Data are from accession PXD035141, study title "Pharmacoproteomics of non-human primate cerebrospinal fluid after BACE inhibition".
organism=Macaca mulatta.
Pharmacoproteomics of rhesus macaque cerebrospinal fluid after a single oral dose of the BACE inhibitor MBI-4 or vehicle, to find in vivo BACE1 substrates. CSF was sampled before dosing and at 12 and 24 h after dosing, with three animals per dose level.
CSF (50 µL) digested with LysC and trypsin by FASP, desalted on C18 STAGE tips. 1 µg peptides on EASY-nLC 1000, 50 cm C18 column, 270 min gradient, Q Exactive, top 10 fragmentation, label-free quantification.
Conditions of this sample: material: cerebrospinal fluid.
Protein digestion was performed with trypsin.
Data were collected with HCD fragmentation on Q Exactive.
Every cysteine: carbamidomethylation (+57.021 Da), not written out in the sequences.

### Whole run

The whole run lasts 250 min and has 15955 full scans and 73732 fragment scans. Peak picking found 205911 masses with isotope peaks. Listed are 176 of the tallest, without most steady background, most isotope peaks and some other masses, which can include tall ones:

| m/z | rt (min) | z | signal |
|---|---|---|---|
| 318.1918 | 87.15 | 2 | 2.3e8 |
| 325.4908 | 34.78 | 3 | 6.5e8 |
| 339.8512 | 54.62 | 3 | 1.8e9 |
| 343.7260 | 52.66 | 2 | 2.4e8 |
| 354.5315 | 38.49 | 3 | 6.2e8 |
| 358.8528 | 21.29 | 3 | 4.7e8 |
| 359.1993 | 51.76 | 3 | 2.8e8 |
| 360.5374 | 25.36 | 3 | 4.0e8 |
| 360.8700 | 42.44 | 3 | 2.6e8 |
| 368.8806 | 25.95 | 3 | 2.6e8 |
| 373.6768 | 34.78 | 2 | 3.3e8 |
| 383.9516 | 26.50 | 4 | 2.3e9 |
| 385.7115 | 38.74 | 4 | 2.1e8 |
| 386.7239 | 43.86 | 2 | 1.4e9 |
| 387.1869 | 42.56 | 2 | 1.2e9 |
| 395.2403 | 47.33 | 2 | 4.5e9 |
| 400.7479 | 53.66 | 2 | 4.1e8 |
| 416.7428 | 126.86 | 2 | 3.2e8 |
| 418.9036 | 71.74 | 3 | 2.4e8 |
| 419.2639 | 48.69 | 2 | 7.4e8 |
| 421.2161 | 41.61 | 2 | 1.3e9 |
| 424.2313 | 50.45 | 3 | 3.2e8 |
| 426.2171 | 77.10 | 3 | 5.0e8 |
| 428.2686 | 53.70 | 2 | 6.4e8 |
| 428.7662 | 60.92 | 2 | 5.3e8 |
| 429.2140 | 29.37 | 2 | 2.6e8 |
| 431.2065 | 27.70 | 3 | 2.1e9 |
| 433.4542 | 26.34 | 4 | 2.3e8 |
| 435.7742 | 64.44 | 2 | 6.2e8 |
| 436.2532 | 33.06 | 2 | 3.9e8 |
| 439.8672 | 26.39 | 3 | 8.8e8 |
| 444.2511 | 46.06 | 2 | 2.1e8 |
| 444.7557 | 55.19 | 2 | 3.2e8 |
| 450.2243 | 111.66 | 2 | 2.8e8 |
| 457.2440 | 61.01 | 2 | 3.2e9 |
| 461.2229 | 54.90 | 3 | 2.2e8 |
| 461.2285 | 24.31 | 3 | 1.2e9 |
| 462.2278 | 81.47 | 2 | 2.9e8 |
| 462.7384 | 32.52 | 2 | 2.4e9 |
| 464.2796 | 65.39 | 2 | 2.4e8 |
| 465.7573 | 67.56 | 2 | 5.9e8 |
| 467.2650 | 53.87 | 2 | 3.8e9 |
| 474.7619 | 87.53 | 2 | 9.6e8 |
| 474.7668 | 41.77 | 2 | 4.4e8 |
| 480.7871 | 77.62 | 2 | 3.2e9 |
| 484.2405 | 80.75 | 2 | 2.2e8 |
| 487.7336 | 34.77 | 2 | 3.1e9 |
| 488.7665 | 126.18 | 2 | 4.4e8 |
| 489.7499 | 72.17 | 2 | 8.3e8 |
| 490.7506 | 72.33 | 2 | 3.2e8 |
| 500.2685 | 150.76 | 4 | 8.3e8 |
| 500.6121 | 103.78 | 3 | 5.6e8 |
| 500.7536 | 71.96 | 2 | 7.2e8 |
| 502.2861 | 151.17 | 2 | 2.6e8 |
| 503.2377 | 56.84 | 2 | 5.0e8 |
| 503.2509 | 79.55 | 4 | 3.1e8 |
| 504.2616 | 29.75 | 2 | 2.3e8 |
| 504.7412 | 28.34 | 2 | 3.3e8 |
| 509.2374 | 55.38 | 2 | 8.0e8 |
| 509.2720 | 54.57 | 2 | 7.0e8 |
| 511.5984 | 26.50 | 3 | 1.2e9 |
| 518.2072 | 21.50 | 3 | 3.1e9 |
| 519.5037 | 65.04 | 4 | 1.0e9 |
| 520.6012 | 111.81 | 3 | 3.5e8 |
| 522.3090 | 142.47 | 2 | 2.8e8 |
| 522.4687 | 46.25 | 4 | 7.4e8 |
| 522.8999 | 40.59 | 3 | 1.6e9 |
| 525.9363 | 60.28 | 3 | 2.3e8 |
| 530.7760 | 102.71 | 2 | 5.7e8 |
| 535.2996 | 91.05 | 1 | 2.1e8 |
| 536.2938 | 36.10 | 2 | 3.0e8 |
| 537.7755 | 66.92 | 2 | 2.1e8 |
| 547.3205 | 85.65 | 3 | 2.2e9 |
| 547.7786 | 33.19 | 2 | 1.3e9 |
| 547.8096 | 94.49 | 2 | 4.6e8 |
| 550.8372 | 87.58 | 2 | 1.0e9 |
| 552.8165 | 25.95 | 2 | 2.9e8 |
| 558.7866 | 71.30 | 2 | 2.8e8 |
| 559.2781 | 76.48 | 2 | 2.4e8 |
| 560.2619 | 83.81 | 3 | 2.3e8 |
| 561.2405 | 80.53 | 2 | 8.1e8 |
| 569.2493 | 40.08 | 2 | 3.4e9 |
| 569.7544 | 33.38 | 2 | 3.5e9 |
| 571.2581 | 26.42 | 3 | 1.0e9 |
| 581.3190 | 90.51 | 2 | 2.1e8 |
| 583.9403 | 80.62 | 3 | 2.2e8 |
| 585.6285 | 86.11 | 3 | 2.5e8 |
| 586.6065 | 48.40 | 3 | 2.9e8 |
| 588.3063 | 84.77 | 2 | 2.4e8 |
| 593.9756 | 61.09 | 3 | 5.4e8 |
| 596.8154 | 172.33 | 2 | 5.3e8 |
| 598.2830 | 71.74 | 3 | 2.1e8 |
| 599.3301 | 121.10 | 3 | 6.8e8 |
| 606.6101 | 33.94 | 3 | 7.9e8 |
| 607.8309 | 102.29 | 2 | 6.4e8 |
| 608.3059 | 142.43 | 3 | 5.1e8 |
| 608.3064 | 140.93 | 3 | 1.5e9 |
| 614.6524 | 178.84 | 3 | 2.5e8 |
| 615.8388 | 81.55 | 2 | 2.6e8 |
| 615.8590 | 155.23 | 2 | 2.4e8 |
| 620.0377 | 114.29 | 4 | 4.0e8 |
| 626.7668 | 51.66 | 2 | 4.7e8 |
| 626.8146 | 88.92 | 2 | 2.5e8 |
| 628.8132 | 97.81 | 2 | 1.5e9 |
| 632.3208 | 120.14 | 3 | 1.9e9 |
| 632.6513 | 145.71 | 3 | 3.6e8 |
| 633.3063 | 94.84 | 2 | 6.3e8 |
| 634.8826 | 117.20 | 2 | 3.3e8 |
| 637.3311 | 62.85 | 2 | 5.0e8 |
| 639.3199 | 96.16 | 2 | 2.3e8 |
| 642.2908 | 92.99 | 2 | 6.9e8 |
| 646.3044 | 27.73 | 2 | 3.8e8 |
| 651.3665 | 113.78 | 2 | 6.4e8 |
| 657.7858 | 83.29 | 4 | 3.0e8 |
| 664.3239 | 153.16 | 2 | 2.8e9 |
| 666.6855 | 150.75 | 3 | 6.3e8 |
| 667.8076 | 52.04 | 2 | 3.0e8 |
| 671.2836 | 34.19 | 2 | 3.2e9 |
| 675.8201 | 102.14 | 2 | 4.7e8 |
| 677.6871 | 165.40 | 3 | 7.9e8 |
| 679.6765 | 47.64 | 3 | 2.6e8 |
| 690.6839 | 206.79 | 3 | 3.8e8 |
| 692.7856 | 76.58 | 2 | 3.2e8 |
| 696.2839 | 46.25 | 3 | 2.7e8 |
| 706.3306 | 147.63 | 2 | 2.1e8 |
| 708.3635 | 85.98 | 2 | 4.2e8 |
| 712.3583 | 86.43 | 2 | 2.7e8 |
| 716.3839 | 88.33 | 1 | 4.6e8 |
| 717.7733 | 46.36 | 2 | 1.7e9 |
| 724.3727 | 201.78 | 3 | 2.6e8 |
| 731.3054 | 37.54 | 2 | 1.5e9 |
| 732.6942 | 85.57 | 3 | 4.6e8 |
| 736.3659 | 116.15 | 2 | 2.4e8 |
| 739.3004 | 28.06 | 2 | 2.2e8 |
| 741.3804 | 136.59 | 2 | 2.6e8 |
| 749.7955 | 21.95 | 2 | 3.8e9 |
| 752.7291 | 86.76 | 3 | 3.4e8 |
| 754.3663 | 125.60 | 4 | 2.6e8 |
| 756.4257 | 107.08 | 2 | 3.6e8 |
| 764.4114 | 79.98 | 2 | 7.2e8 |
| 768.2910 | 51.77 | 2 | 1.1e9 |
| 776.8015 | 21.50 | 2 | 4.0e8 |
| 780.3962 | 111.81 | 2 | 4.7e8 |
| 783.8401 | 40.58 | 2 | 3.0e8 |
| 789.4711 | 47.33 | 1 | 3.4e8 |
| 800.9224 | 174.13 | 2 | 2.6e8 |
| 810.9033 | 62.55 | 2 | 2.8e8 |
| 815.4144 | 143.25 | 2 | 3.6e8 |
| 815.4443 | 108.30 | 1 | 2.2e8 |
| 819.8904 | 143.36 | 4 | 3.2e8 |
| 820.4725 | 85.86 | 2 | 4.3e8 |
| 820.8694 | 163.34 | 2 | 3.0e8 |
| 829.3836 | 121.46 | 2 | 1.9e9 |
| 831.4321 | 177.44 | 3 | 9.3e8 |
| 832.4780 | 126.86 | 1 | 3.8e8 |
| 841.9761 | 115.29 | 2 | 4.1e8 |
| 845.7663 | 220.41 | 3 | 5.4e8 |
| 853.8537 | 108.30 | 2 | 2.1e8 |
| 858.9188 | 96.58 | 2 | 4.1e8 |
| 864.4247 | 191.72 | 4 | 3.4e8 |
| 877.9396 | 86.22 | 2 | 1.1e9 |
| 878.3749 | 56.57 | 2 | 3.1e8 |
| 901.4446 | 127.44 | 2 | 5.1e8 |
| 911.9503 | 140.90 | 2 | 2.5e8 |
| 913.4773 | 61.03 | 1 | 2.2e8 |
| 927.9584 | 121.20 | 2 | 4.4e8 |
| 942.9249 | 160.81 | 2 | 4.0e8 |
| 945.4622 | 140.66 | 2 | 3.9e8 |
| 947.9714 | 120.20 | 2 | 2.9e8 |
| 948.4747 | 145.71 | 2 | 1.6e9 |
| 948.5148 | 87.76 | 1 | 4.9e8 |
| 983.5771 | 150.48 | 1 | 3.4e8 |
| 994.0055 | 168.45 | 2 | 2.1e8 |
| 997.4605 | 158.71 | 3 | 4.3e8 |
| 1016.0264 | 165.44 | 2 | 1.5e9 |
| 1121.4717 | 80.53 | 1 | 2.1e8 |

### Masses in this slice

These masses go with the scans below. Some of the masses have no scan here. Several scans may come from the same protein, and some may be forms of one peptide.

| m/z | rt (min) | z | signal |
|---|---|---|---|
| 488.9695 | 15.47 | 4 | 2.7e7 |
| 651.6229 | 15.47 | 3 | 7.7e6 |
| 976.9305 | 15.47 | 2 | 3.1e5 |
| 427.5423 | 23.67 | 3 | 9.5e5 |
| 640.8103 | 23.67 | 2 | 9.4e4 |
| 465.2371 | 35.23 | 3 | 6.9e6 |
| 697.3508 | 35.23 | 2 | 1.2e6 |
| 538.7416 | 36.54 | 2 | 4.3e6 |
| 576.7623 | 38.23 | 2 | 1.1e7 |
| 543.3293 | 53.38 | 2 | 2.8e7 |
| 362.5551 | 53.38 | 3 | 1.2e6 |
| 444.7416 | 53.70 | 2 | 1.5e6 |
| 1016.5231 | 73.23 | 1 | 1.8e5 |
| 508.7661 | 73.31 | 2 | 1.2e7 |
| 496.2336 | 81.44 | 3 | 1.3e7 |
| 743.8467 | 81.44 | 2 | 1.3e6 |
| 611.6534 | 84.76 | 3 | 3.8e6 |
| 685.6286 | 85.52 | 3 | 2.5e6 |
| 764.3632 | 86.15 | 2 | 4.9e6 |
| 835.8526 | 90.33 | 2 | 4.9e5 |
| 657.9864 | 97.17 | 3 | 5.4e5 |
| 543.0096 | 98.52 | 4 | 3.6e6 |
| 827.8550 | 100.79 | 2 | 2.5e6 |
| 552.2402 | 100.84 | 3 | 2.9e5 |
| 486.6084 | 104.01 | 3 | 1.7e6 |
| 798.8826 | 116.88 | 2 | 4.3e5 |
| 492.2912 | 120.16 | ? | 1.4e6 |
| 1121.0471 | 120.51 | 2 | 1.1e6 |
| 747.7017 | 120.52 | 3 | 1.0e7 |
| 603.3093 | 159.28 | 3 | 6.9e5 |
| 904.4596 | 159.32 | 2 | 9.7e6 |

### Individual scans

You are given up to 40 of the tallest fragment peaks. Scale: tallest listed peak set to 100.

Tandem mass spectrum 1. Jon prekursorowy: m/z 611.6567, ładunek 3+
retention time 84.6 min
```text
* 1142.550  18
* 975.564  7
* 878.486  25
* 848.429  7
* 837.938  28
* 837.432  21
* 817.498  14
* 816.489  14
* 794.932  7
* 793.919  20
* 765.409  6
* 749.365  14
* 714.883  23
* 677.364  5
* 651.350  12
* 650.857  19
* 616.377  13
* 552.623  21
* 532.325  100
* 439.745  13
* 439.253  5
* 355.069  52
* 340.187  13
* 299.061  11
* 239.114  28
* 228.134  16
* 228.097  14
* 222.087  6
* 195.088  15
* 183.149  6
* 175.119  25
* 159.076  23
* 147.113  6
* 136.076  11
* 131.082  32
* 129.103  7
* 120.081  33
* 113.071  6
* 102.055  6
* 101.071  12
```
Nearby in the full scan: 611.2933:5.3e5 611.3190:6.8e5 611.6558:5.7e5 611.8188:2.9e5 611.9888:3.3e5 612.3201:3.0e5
Peaks accounted for: y1+ at 175.119; y4+ at 532.325; y11++ at 650.857; y12++ at 714.883; y13++ at 765.409; y14++ at 793.919; y15++ at 837.432; b2+ at 159.076; b3-H2O+ at 228.097; a2+ at 131.082; Imm-Q at 101.071; Imm-F at 120.081; y15++ iso1 at 837.938
Leading candidate: ASSGTQNNVLRGDPFIR picked at isotope +1
Confidence: 90%
Other candidates: n/a

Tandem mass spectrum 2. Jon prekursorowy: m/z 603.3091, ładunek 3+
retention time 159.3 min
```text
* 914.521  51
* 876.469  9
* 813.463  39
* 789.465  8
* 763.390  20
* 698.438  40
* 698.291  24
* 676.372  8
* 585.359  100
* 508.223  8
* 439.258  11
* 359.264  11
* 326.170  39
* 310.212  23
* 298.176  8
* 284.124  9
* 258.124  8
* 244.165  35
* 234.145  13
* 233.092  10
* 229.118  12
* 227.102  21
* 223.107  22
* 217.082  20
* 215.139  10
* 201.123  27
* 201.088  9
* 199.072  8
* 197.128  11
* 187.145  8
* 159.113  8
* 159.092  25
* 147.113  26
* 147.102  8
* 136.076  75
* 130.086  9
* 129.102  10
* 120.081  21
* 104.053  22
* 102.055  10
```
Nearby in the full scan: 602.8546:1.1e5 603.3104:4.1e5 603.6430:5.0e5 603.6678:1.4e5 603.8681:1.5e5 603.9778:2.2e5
Peaks accounted for: y1+ at 147.113; y3+ at 359.264; y5+ at 585.359; y6+ at 698.438; y7+ at 813.463; y8+ at 914.521; b4+ at 508.223; y1-H2O+ at 129.102; y1-NH3+ at 130.086; b2-H2O+ at 233.092; a2+ at 223.107; int(ES-H2O) at 199.072; int(AE) at 201.088; int(VT) at 201.123; int(ES) at 217.082; int(PE) at 227.102; int(DL) at 229.118; int(AW) at 258.124; int(DLP) at 326.170; Imm-E at 102.055; Imm-Y at 136.076; Imm-W at 159.092
Leading candidate: YSAWAESVTDLPEVIK
Confidence: 90%
Other candidates: n/a

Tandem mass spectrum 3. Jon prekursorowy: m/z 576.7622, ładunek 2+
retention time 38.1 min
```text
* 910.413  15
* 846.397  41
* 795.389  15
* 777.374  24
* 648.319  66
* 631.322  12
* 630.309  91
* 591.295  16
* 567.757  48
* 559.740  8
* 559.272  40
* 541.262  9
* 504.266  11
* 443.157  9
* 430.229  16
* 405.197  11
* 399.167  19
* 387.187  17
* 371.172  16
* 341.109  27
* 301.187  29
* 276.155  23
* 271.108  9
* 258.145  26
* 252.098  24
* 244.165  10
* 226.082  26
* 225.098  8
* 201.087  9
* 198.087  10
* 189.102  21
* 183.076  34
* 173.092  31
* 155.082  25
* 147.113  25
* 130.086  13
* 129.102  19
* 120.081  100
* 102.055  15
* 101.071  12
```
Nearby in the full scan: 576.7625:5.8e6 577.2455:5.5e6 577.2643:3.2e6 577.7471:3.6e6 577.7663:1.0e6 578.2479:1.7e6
Peaks accounted for: y1+ at 147.113; y2+ at 276.155; y3+ at 405.197; y4+ at 504.266; y5+ at 591.295; y6+ at 648.319; y7+ at 795.389; y8+ at 910.413; y1-H2O+ at 129.102; y1-NH3+ at 130.086; y2-H2O+ at 258.145; y3-H2O+ at 387.187; y6-H2O+ at 630.309; y7-H2O+ at 777.374; b2-H2O+ at 225.098; b2-NH3+ at 226.082; b3-NH3+ at 341.109; a1+ at 101.071; precursor-H2O++ at 567.757; Imm-E at 102.055; Imm-F at 120.081
Leading candidate: QNDFGSVEEK
Confidence: 99%
Other candidates: n/a

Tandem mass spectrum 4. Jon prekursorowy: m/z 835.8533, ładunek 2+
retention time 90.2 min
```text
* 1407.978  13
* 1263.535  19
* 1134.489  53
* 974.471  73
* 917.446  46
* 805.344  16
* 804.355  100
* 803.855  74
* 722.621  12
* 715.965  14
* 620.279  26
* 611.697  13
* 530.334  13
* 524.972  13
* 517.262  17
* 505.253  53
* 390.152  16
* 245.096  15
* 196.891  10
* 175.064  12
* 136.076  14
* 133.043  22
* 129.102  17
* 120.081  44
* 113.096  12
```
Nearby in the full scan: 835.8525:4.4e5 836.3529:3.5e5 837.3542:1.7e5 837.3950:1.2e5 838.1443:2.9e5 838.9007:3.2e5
Peaks accounted for: y4+ at 505.253; y5+ at 620.279; y8+ at 917.446; y9+ at 974.471; y10+ at 1134.489; y11+ at 1263.535; b2+ at 245.096; b3-H2O+ at 390.152; Imm-C(cam) at 133.043; Imm-Y at 136.076
Leading candidate: M(ox)PYECGPSLDVCAR
Confidence: 99%
Other candidates: n/a

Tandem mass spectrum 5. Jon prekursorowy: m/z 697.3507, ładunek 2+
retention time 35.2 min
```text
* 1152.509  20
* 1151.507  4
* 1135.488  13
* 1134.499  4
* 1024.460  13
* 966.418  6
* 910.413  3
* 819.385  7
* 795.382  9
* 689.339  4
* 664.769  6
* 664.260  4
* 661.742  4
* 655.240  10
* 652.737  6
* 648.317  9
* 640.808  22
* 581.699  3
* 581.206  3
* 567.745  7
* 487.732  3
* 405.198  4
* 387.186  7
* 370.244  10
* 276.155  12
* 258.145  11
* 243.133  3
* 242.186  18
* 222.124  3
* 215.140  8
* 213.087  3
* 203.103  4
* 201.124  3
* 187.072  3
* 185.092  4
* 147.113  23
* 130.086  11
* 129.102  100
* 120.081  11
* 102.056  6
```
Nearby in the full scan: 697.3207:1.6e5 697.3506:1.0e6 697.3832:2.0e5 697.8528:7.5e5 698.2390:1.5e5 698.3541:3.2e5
Against scan 3, this peptide measures about 241.18 Da heavier. The peaks in common include scan 3's y1+, y2+, y3+, y6+, y7+ and y8+.
Peaks accounted for: y1+ at 147.113; y2+ at 276.155; y3+ at 405.198; y6+ at 648.317; y7+ at 795.382; y8+ at 910.413; y9+ at 1024.460; y10+ at 1152.509; y11++ at 640.808; b2+ at 242.186; b3+ at 370.244; y1-H2O+ at 129.102; y1-NH3+ at 130.086; y2-H2O+ at 258.145; y3-H2O+ at 387.186; y10-H2O+ at 1134.499; y10-NH3+ at 1135.488; Imm-E at 102.056; Imm-F at 120.081
Leading candidate: LKQNDFGSVEEK
Confidence: 99%
Other candidates: n/a

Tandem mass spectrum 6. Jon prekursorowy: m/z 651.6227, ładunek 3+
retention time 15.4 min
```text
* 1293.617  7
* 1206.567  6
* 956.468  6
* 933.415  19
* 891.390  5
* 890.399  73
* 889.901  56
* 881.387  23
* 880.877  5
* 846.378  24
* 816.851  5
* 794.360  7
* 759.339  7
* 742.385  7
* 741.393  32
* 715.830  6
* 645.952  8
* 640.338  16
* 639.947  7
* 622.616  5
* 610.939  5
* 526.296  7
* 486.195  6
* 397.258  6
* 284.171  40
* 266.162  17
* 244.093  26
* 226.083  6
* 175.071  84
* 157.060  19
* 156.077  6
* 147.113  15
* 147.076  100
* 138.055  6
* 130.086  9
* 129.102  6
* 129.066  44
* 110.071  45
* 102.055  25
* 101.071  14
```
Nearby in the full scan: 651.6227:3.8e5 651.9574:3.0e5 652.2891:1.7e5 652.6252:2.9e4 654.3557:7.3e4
Peaks accounted for: y1+ at 147.113; y2+ at 284.171; y3+ at 397.258; y4+ at 526.296; y5+ at 640.338; y6+ at 741.393; y8+ at 956.468; y10+ at 1206.567; y11+ at 1293.617; y12++ at 715.830; y13++ at 759.339; y15++ at 846.378; y16++ at 889.901; y17++ at 933.415; y17+++ at 622.616; b2+ at 175.071; y1-H2O+ at 129.102; y1-NH3+ at 130.086; y2-H2O+ at 266.162; y14-NH3++ at 794.360; y16-NH3++ at 881.387; b2-H2O+ at 157.060; b3-H2O+ at 244.093; a2+ at 147.076; precursor-NH3+++ at 645.952; Imm-Q at 101.071; Imm-E at 102.055; Imm-H at 110.071; y16++ iso1 at 890.399
Leading candidate: SSSSSSHSYSSQTNEIHK
Confidence: 99%
Other candidates: n/a

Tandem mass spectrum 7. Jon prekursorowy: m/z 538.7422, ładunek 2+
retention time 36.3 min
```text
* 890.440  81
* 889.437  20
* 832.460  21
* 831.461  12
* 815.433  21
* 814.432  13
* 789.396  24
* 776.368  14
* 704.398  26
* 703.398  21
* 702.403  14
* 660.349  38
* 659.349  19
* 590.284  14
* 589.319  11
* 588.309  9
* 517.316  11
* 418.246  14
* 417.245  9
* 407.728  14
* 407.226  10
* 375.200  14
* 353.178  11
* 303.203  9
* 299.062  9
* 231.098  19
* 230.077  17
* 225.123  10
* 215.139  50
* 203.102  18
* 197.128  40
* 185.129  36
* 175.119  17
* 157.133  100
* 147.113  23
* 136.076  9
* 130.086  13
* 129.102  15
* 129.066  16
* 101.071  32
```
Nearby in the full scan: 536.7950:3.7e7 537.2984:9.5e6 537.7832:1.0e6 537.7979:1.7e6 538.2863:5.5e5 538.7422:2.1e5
Peaks accounted for: y1+ at 175.119; y5+ at 590.284; y6+ at 776.368; b3+ at 230.077; Imm-Q at 101.071
Leading candidate: DGGAWGTEQR
Confidence: 80%
Other candidates: n/a

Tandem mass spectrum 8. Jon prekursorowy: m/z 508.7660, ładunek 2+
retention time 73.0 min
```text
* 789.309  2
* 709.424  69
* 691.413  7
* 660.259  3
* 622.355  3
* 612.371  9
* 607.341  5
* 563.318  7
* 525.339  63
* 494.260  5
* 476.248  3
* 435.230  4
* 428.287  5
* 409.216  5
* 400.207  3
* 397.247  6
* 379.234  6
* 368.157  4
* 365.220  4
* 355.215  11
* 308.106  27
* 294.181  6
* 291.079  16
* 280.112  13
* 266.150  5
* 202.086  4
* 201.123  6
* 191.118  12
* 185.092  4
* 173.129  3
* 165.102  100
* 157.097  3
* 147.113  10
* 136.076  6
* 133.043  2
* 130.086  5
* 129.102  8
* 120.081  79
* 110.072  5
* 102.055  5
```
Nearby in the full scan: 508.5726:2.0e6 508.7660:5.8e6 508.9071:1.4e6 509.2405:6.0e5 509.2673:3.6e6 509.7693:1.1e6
Peaks accounted for: y1+ at 147.113; y4+ at 428.287; y5+ at 525.339; y6+ at 612.371; y7+ at 709.424; y7++ at 355.215; y8++ at 435.230; b2+ at 308.106; y1-H2O+ at 129.102; y1-NH3+ at 130.086; y7-H2O+ at 691.413; a2+ at 280.112; int(PS-CO) at 157.097; int(PS) at 185.092; int(PPA) at 266.150; int(PPAL) at 379.234; int(PSPPAL) at 563.318; Imm-F at 120.081; Imm-C(cam) at 133.043
Leading candidate: FCPSPPALK
Confidence: 99%
Other candidates: n/a
Looks chimeric with: TEHYEEQIEAFK/3 at m/z 508.57, with y2+ at 294.181; y3+ at 365.220; b3+ at 368.157; y4+ at 494.260; y5+ at 607.341; b5+ at 660.259; b6+ at 789.309

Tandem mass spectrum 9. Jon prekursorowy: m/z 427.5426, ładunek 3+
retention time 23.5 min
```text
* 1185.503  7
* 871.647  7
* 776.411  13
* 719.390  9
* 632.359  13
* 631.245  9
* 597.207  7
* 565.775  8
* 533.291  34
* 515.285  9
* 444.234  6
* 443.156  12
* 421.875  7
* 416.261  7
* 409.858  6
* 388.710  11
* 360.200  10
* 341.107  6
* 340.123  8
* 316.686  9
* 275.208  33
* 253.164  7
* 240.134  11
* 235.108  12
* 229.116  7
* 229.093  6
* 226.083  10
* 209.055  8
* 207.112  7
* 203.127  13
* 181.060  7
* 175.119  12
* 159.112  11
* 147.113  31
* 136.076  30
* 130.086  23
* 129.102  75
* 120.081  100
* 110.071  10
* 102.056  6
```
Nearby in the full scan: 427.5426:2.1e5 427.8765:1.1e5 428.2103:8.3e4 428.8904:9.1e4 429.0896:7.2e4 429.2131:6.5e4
Against scan 3, the neutral mass is about 128.10 Da heavier. The peaks in common include that scan's y1+. Shifted by that mass: that scan's y3+ to 533.291 (y4+ here), y4+ to 632.359 (y5+ here), y5+ to 719.390 (y6+ here), y6+ to 776.411 (y7+ here).
Peaks accounted for: y1+ at 147.113; y2+ at 275.208; y4+ at 533.291; y5+ at 632.359; y5++ at 316.686; y6+ at 719.390; y6++ at 360.200; y7+ at 776.411; y7++ at 388.710; y1-H2O+ at 129.102; y1-NH3+ at 130.086; y4-H2O+ at 515.285; b2-NH3+ at 226.083; b3-H2O+ at 340.123; b3-NH3+ at 341.107; b6-H2O+ at 631.245; int(VE) at 229.116; Imm-E at 102.056; Imm-F at 120.081
Leading candidate: QNDFGSVEEKK
Confidence: 99%
Other candidates: n/a

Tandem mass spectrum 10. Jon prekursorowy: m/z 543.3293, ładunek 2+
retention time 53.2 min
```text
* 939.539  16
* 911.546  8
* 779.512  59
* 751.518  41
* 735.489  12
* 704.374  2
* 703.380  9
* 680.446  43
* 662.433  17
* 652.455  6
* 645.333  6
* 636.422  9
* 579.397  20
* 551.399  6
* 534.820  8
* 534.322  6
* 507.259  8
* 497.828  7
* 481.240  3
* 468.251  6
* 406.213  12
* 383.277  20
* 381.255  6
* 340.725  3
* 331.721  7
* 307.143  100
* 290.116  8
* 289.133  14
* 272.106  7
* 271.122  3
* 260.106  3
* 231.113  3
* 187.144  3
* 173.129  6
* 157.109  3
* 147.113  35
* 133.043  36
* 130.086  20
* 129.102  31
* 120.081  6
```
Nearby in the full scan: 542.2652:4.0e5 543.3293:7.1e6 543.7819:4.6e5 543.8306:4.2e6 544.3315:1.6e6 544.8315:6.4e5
Peaks accounted for: y1+ at 147.113; y2+ at 307.143; y3+ at 406.213; y4+ at 507.259; y6+ at 703.380; b3+ at 383.277; b5+ at 579.397; b6+ at 680.446; b6++ at 340.725; b7+ at 779.512; b8+ at 939.539; y1-H2O+ at 129.102; y1-NH3+ at 130.086; y2-H2O+ at 289.133; y2-NH3+ at 290.116; b6-H2O+ at 662.433; b6-H2O++ at 331.721; b7-H2O++ at 381.255; a5+ at 551.399; a7+ at 751.518; a8+ at 911.546; precursor-H2O++ at 534.322; precursor-NH3++ at 534.820; int(VC) at 260.106; Imm-C(cam) at 133.043
Leading candidate: RILPVTVCK
Confidence: 99%
Other candidates: n/a

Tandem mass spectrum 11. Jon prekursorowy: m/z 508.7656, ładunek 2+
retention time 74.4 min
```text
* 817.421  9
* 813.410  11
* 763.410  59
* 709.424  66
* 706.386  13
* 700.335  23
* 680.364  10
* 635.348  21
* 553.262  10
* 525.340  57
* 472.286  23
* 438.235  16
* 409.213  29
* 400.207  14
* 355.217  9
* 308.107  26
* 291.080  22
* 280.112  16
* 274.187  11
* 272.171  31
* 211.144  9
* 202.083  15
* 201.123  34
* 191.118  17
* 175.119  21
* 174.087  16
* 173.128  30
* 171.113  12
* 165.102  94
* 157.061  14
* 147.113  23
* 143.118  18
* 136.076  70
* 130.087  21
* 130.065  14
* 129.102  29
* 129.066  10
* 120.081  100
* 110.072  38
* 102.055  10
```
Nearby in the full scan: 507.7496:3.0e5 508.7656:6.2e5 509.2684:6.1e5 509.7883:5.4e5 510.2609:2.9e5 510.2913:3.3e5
The same precursor as scan 8. The peaks in common include that scan's b2+, y1+, y5+, y7+ and y7++.
Peaks accounted for: y1+ at 147.113; y5+ at 525.340; y7+ at 709.424; y7++ at 355.217; b2+ at 308.107; y1-H2O+ at 129.102; y1-NH3+ at 130.087; a2+ at 280.112; Imm-F at 120.081
Leading candidate: FCPSPPALK
Confidence: 90%
Other candidates: n/a
Looks chimeric with: NSLFDYQK/2 at m/z 507.75, with b2+ at 202.083; y3+ at 438.235; y4+ at 553.262; y5+ at 700.335; y6+ at 813.410

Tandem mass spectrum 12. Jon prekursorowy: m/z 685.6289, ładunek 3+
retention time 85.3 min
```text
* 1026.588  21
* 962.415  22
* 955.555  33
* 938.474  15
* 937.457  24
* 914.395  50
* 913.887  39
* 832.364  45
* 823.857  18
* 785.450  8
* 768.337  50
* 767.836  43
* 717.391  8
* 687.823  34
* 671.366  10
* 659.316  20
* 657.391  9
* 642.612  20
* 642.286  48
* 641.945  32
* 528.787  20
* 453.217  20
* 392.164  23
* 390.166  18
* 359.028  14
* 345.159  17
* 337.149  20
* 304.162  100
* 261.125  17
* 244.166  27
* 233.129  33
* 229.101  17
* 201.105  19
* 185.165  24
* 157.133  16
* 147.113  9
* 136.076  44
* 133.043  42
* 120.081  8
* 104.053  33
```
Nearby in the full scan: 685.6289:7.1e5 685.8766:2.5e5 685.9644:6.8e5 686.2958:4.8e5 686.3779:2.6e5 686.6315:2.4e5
Peaks accounted for: y2+ at 304.162; y7++ at 453.217; y11++ at 659.316; y12++ at 687.823; y13++ at 767.836; y14++ at 832.364; y15++ at 913.887; y16++ at 962.415; y16+++ at 641.945; b2+ at 229.101; b3+ at 392.164; y14-NH3++ at 823.857; a2+ at 201.105; int(PY-CO) at 233.129; int(PY) at 261.125; int(PYE) at 390.166; Imm-M at 104.053; Imm-C(cam) at 133.043; Imm-Y at 136.076; y13++ iso1 at 768.337; y15++ iso1 at 914.395
Leading candidate: MPYECGPSLDVCARDER
Confidence: 99%
Other candidates: n/a
Looks chimeric with: ALCAGLQATVAAPK/2 at m/z 685.88, with y1+ at 147.113; y2+ at 244.166; b3+ at 345.159; y7+ at 657.391; y8+ at 785.450; y10+ at 955.555; y11+ at 1026.588

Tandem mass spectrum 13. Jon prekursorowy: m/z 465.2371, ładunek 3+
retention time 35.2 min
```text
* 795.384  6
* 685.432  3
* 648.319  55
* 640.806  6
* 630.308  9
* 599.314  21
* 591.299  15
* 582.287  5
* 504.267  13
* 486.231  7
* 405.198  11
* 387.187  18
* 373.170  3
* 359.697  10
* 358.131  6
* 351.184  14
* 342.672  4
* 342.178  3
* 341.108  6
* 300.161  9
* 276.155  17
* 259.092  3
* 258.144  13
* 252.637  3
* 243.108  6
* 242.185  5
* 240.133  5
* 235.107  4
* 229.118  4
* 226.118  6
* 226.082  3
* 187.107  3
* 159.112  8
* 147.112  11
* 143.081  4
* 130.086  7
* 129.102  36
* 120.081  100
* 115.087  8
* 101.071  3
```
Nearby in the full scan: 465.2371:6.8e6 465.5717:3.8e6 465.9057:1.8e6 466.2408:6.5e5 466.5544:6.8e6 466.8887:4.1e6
The same neutral mass as scan 5, at another charge and at about the same time. Recurring here: scan 5's b2+, y1+, y2+, y3+, y6+, y7+ and y11++.
Peaks accounted for: y1+ at 147.112; y2+ at 276.155; y3+ at 405.198; y4+ at 504.267; y4++ at 252.637; y5+ at 591.299; y6+ at 648.319; y7+ at 795.384; y11++ at 640.806; b2+ at 242.185; b5+ at 599.314; b5++ at 300.161; y1-H2O+ at 129.102; y1-NH3+ at 130.086; y2-H2O+ at 258.144; y3-H2O+ at 387.187; y6-H2O+ at 630.308; b5-NH3+ at 582.287; int(SV-CO) at 159.112; int(SV) at 187.107; int(VE) at 229.118; int(QN) at 243.108; int(EE) at 259.092; int(GSVE) at 373.170; int(KQND) at 486.231; Imm-Q at 101.071; Imm-F at 120.081
Leading candidate: LKQNDFGSVEEK
Confidence: 99%
Other candidates: n/a

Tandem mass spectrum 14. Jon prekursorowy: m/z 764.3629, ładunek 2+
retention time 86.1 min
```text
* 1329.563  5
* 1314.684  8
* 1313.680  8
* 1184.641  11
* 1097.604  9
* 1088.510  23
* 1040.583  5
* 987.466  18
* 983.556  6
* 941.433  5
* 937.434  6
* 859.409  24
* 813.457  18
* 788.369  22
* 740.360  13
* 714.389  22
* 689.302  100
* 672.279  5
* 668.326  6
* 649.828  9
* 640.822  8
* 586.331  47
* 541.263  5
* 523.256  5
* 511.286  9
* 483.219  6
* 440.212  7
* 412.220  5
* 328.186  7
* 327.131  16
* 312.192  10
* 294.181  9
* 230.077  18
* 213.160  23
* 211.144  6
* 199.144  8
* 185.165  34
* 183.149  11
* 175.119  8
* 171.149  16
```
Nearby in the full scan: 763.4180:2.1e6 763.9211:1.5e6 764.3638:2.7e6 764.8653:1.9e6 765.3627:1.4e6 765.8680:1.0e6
Peaks accounted for: y1+ at 175.119; y5+ at 689.302; y6+ at 788.369; y7+ at 859.409; y8+ at 987.466; y9+ at 1088.510; y11++ at 649.828; b2+ at 230.077; b3+ at 327.131; b4+ at 440.212; b5+ at 541.263; b7+ at 740.360; y5-NH3+ at 672.279; y11-H2O++ at 640.822; b5-H2O+ at 523.256; a4+ at 412.220; int(PL-CO) at 183.149; int(PL) at 211.144; int(PLT-H2O) at 294.181; int(PLT) at 312.192; int(PLTQA) at 511.286
Leading candidate: DNPLTQAVPECQR
Confidence: 99%
Other candidates: n/a

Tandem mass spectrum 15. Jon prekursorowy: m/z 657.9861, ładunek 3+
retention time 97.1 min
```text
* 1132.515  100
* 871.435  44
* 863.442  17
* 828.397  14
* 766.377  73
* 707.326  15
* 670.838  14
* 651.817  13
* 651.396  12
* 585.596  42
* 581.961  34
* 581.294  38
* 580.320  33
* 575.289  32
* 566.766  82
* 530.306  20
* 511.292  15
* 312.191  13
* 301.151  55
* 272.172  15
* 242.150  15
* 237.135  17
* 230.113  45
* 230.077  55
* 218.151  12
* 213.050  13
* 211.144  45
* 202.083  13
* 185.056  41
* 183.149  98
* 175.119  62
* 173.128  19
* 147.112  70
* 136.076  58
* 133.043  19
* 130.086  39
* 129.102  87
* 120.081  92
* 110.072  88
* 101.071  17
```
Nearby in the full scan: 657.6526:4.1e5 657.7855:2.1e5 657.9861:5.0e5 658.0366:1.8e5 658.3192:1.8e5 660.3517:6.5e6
Peaks accounted for: y1+ at 147.112; y8+ at 1132.515; y8++ at 566.766; y10++ at 651.817; y12++ at 766.377; y14++ at 871.435; y14+++ at 581.294; b2+ at 230.077; y1-H2O+ at 129.102; y1-NH3+ at 130.086; y11-NH3++ at 707.326; b2-NH3+ at 213.050; a2+ at 202.083; int(TQA) at 301.151; int(PLT) at 312.191; Imm-Q at 101.071; Imm-C(cam) at 133.043
Leading candidate: DNPLTQAVPECQRWEK picked at isotope +1
Confidence: 90%
Other candidates: n/a

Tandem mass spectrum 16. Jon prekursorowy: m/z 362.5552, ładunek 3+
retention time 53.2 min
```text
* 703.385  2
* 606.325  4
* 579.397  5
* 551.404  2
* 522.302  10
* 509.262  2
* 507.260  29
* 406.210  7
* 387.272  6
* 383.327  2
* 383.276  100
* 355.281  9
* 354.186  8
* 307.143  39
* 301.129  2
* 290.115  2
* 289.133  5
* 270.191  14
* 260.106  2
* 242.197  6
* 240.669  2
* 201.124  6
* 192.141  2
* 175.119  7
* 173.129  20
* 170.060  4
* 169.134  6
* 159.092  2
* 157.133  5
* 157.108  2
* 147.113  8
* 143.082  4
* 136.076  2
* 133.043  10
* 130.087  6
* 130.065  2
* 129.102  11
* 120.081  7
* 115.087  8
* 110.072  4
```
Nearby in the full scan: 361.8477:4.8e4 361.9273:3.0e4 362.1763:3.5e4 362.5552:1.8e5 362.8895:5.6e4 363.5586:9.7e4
The same neutral mass as scan 10, at another charge and at about the same time. Recurring here: scan 10's b3+, b5+, y1+, y2+, y3+, y4+ and y6+.
Peaks accounted for: y1+ at 147.113; y2+ at 307.143; y3+ at 406.210; y4+ at 507.260; y5+ at 606.325; y6+ at 703.385; b2+ at 270.191; b3+ at 383.276; b3++ at 192.141; b4++ at 240.669; b5+ at 579.397; y1-H2O+ at 129.102; y1-NH3+ at 130.087; y2-H2O+ at 289.133; y2-NH3+ at 290.115; a2+ at 242.197; a3+ at 355.281; a5+ at 551.404; int(VT-CO) at 173.129; int(VT) at 201.124; int(VC) at 260.106; Imm-C(cam) at 133.043
Leading candidate: RILPVTVCK
Confidence: 99%
Other candidates: n/a

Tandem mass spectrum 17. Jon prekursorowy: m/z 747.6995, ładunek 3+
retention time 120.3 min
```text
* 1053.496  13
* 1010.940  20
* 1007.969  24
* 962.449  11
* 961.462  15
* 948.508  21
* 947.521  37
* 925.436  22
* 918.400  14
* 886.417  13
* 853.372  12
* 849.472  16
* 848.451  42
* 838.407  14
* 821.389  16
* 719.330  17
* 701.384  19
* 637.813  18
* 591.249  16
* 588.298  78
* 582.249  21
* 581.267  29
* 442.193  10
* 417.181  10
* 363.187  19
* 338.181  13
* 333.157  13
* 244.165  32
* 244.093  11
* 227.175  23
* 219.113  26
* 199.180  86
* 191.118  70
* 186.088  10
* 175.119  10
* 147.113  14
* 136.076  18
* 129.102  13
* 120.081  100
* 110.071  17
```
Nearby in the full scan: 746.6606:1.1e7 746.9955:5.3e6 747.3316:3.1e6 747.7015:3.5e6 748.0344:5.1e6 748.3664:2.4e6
Peaks accounted for: y1+ at 175.119; y2+ at 338.181; y5+ at 581.267; y8+ at 838.407; y9+ at 925.436; y10+ at 1053.496; y16++ at 886.417; y18++ at 1007.969; b2+ at 227.175; a2+ at 199.180; int(DQ) at 244.093; Imm-H at 110.071; Imm-F at 120.081; Imm-Y at 136.076
Leading candidate: LIDQYGTHFLQSGSLGGEYR
Confidence: 90%
Other candidates: n/a

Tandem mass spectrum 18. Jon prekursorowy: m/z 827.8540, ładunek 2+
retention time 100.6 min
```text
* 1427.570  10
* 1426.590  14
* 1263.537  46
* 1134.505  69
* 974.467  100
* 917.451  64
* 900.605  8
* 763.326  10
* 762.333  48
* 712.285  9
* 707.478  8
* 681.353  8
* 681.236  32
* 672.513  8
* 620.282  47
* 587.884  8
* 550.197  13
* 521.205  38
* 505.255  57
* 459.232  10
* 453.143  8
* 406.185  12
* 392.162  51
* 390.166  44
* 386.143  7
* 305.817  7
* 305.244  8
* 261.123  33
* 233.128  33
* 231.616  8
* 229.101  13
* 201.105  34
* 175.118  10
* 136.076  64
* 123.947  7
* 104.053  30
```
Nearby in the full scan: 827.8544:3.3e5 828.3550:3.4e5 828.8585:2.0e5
Against scan 4, this peptide measures about 16.00 Da lighter. Shared peaks include that scan's y4+, y5+, y8+, y9+, y10+ and y11+. Moved by the same mass: scan 4's b2+ to 229.101.
Peaks accounted for: y1+ at 175.118; y3+ at 406.185; y4+ at 505.255; y5+ at 620.282; y8+ at 917.451; y8++ at 459.232; y9+ at 974.467; y10+ at 1134.505; y11+ at 1263.537; y12+ at 1426.590; y13++ at 762.333; b2+ at 229.101; b3+ at 392.162; b4+ at 521.205; b5+ at 681.236; a2+ at 201.105; int(PY-CO) at 233.128; int(PY) at 261.123; int(PYE) at 390.166; int(YEC) at 453.143; int(PYEC) at 550.197; Imm-M at 104.053; Imm-Y at 136.076
Leading candidate: MPYECGPSLDVCAR
Confidence: 99%
Other candidates: n/a

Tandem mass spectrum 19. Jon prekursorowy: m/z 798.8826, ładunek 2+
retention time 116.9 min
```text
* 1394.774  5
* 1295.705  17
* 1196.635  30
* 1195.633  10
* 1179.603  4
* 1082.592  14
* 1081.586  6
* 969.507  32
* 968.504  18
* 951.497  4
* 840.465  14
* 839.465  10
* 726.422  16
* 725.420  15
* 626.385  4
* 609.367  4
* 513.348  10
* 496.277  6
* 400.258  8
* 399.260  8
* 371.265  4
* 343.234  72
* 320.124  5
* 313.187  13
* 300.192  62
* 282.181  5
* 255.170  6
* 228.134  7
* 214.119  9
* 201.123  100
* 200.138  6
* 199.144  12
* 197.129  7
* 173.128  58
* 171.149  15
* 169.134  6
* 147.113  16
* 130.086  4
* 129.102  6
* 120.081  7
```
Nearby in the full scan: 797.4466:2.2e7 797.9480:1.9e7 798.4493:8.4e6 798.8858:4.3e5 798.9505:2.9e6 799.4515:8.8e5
Peaks accounted for: y1+ at 147.113; y4+ at 400.258; b3+ at 320.124; y1-H2O+ at 129.102; y1-NH3+ at 130.086; Imm-F at 120.081
Leading candidate: DGFVQDEGTTFPVGK
Confidence: 60%
Other candidates: n/a
Looks chimeric with: TVVVNIENPDGIPVK/2 at m/z 797.44, with b2+ at 201.123; b3+ at 300.192; y3+ at 343.234; b4+ at 399.260; b6+ at 626.385; y7+ at 725.420; y8+ at 839.465; y9+ at 968.504; y10+ at 1081.586; y11+ at 1195.633

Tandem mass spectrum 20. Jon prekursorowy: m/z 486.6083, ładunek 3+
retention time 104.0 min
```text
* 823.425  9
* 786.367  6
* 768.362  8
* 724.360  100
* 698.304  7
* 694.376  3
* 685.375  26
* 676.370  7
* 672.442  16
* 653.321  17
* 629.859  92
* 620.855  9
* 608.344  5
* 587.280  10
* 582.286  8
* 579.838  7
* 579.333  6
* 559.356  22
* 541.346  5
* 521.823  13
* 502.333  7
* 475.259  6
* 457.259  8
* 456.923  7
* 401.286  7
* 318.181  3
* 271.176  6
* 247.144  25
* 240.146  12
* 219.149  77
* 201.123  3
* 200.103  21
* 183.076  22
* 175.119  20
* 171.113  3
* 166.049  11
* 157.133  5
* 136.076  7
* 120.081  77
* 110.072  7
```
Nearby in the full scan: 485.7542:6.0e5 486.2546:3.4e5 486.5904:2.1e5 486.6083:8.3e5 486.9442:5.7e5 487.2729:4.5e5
Peaks accounted for: y1+ at 175.119; y3+ at 401.286; y4+ at 502.333; y5+ at 559.356; y6+ at 672.442; y9++ at 521.823; y10++ at 579.333; y11++ at 629.859; b2+ at 200.103; b7+ at 786.367; y2-NH3+ at 271.176; y5-H2O+ at 541.346; y11-H2O++ at 620.855; y12-NH3++ at 685.375; b2-NH3+ at 183.076; b7-H2O+ at 768.362; int(LG) at 171.113; y10++ iso1 at 579.838
Leading candidate: AQTDRVDLGTLLR
Confidence: 99%
Other candidates: n/a

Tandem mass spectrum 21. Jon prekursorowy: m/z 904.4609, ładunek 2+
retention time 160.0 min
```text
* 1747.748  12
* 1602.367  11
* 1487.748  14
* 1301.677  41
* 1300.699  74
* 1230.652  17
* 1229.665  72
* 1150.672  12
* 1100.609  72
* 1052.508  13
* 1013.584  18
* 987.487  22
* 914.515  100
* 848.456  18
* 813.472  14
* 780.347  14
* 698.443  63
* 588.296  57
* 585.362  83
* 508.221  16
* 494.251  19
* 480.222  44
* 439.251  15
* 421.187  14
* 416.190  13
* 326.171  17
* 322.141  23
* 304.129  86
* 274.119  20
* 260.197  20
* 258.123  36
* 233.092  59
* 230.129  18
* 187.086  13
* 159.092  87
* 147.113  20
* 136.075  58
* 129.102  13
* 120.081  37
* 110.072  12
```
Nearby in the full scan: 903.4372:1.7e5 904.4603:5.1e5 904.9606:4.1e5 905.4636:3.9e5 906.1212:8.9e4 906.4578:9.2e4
The same neutral mass as scan 2, at another charge. The peaks in common include scan 2's b4+, y1+, y5+, y6+, y7+ and y8+.
Peaks accounted for: y1+ at 147.113; y2+ at 260.197; y5+ at 585.362; y6+ at 698.443; y7+ at 813.472; y8+ at 914.515; y9+ at 1013.584; y10+ at 1100.609; y11+ at 1229.665; y12+ at 1300.699; b3+ at 322.141; b4+ at 508.221; y1-H2O+ at 129.102; b2-H2O+ at 233.092; b3-H2O+ at 304.129; a4+ at 480.222; int(AW-CO) at 230.129; int(AW) at 258.123; int(DLP) at 326.171; int(SAWA) at 416.190; Imm-Y at 136.075; Imm-W at 159.092
Leading candidate: YSAWAESVTDLPEVIK
Confidence: 99%
Other candidates: n/a

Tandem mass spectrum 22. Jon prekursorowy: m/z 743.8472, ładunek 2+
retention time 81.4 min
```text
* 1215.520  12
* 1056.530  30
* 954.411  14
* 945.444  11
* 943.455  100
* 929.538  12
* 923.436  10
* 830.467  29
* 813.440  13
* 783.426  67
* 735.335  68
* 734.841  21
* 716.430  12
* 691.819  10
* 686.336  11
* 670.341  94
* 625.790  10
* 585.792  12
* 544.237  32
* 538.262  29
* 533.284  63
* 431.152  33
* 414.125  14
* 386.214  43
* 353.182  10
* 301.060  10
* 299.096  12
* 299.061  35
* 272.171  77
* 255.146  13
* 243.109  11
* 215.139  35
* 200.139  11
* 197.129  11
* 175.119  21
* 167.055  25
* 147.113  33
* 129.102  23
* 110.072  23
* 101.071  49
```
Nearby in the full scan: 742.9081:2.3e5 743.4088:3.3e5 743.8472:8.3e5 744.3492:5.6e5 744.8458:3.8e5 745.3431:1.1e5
Peaks accounted for: y1+ at 175.119; y2+ at 272.171; y3+ at 386.214; y4+ at 533.284; y5+ at 670.341; y6+ at 783.426; y7+ at 943.455; y8+ at 1056.530; y9++ at 585.792; y11++ at 686.336; b4+ at 431.152; b5+ at 544.237; b8+ at 954.411; b10+ at 1215.520; y2-NH3+ at 255.146; b3-H2O+ at 299.096; b4-NH3+ at 414.125; precursor-H2O++ at 734.841; precursor-NH3++ at 735.335; Imm-H at 110.072
Leading candidate: DSNNLCLHFNPR
Confidence: 99%
Other candidates: n/a

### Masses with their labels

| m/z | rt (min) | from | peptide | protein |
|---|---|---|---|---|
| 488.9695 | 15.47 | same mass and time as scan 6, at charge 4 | SSSSSSHSYSSQTNEIHK | Complement component C7 (A0A1D5Q0A8) |
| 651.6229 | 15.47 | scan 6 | SSSSSSHSYSSQTNEIHK | Complement component C7 (A0A1D5Q0A8) |
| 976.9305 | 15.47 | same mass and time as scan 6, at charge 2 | SSSSSSHSYSSQTNEIHK | Complement component C7 (A0A1D5Q0A8) |
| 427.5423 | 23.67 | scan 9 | QNDFGSVEEKK | Complement component C7 (A0A1D5Q0A8) |
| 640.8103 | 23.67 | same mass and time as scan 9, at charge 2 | QNDFGSVEEKK | Complement component C7 (A0A1D5Q0A8) |
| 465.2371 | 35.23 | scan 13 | LKQNDFGSVEEK | Complement component C7 (A0A1D5Q0A8) |
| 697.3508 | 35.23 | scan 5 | LKQNDFGSVEEK | Complement component C7 (A0A1D5Q0A8) |
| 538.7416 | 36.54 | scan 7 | DGGAWGTEQR (uncertain) | LGALS1, if the peptide is right |
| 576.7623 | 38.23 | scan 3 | QNDFGSVEEK | Complement component C7 (A0A1D5Q0A8) |
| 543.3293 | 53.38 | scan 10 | RILPVTVCK | Complement component C7 (A0A1D5Q0A8) |
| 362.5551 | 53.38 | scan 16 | RILPVTVCK | Complement component C7 (A0A1D5Q0A8) |
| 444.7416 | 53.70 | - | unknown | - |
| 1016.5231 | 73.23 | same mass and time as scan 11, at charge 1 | FCPSPPALK | Complement component C7 (A0A1D5Q0A8) |
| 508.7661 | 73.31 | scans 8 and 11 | FCPSPPALK | Complement component C7 (A0A1D5Q0A8) |
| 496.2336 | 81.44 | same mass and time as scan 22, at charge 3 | DSNNLCLHFNPR | LGALS1 |
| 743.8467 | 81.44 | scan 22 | DSNNLCLHFNPR | LGALS1 |
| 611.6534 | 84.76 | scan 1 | ASSGTQNNVLRGDPFIR picked at isotope +1 | Complement component C7 (A0A1D5Q0A8) |
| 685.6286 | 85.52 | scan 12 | MPYECGPSLDVCARDER | Complement component C7 (A0A1D5Q0A8) |
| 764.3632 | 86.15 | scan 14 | DNPLTQAVPECQR | Complement component C7 (A0A1D5Q0A8) |
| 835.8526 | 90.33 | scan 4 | M(ox)PYECGPSLDVCAR | Complement component C7 (A0A1D5Q0A8) |
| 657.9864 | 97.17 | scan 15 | DNPLTQAVPECQRWEK picked at isotope +1 | Complement component C7 (A0A1D5Q0A8) |
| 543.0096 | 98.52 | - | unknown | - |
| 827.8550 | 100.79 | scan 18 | MPYECGPSLDVCAR | Complement component C7 (A0A1D5Q0A8) |
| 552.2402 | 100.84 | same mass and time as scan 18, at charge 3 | MPYECGPSLDVCAR | Complement component C7 (A0A1D5Q0A8) |
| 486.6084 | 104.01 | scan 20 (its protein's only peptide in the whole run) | AQTDRVDLGTLLR | Mamu-B (rests on one peptide) |
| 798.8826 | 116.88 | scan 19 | DGFVQDEGTTFPVGK (uncertain) | Complement component C7 (A0A1D5Q0A8), if the peptide is right |
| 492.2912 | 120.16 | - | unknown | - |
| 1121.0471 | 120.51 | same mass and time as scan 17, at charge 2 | LIDQYGTHFLQSGSLGGEYR | Complement component C7 (A0A1D5Q0A8) |
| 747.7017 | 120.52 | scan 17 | LIDQYGTHFLQSGSLGGEYR | Complement component C7 (A0A1D5Q0A8) |
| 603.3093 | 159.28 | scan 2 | YSAWAESVTDLPEVIK | Complement component C7 (A0A1D5Q0A8) |
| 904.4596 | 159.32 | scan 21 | YSAWAESVTDLPEVIK | Complement component C7 (A0A1D5Q0A8) |

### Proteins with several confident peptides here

- Scans 1, 2, 3, 4, 5, 6, 8, 9, 10, 11, 12, 13, 14, 15, 16, 17, 18 and 21: 13 peptides of Complement component C7 (C7, A0A1D5Q0A8). These scans cover residues 239-256, 307-326, 336-348, 374-390, 415-430, 582-590, 704-719, 729-745 and 748-756 of its 855 residues. Scan 19 may belong here too.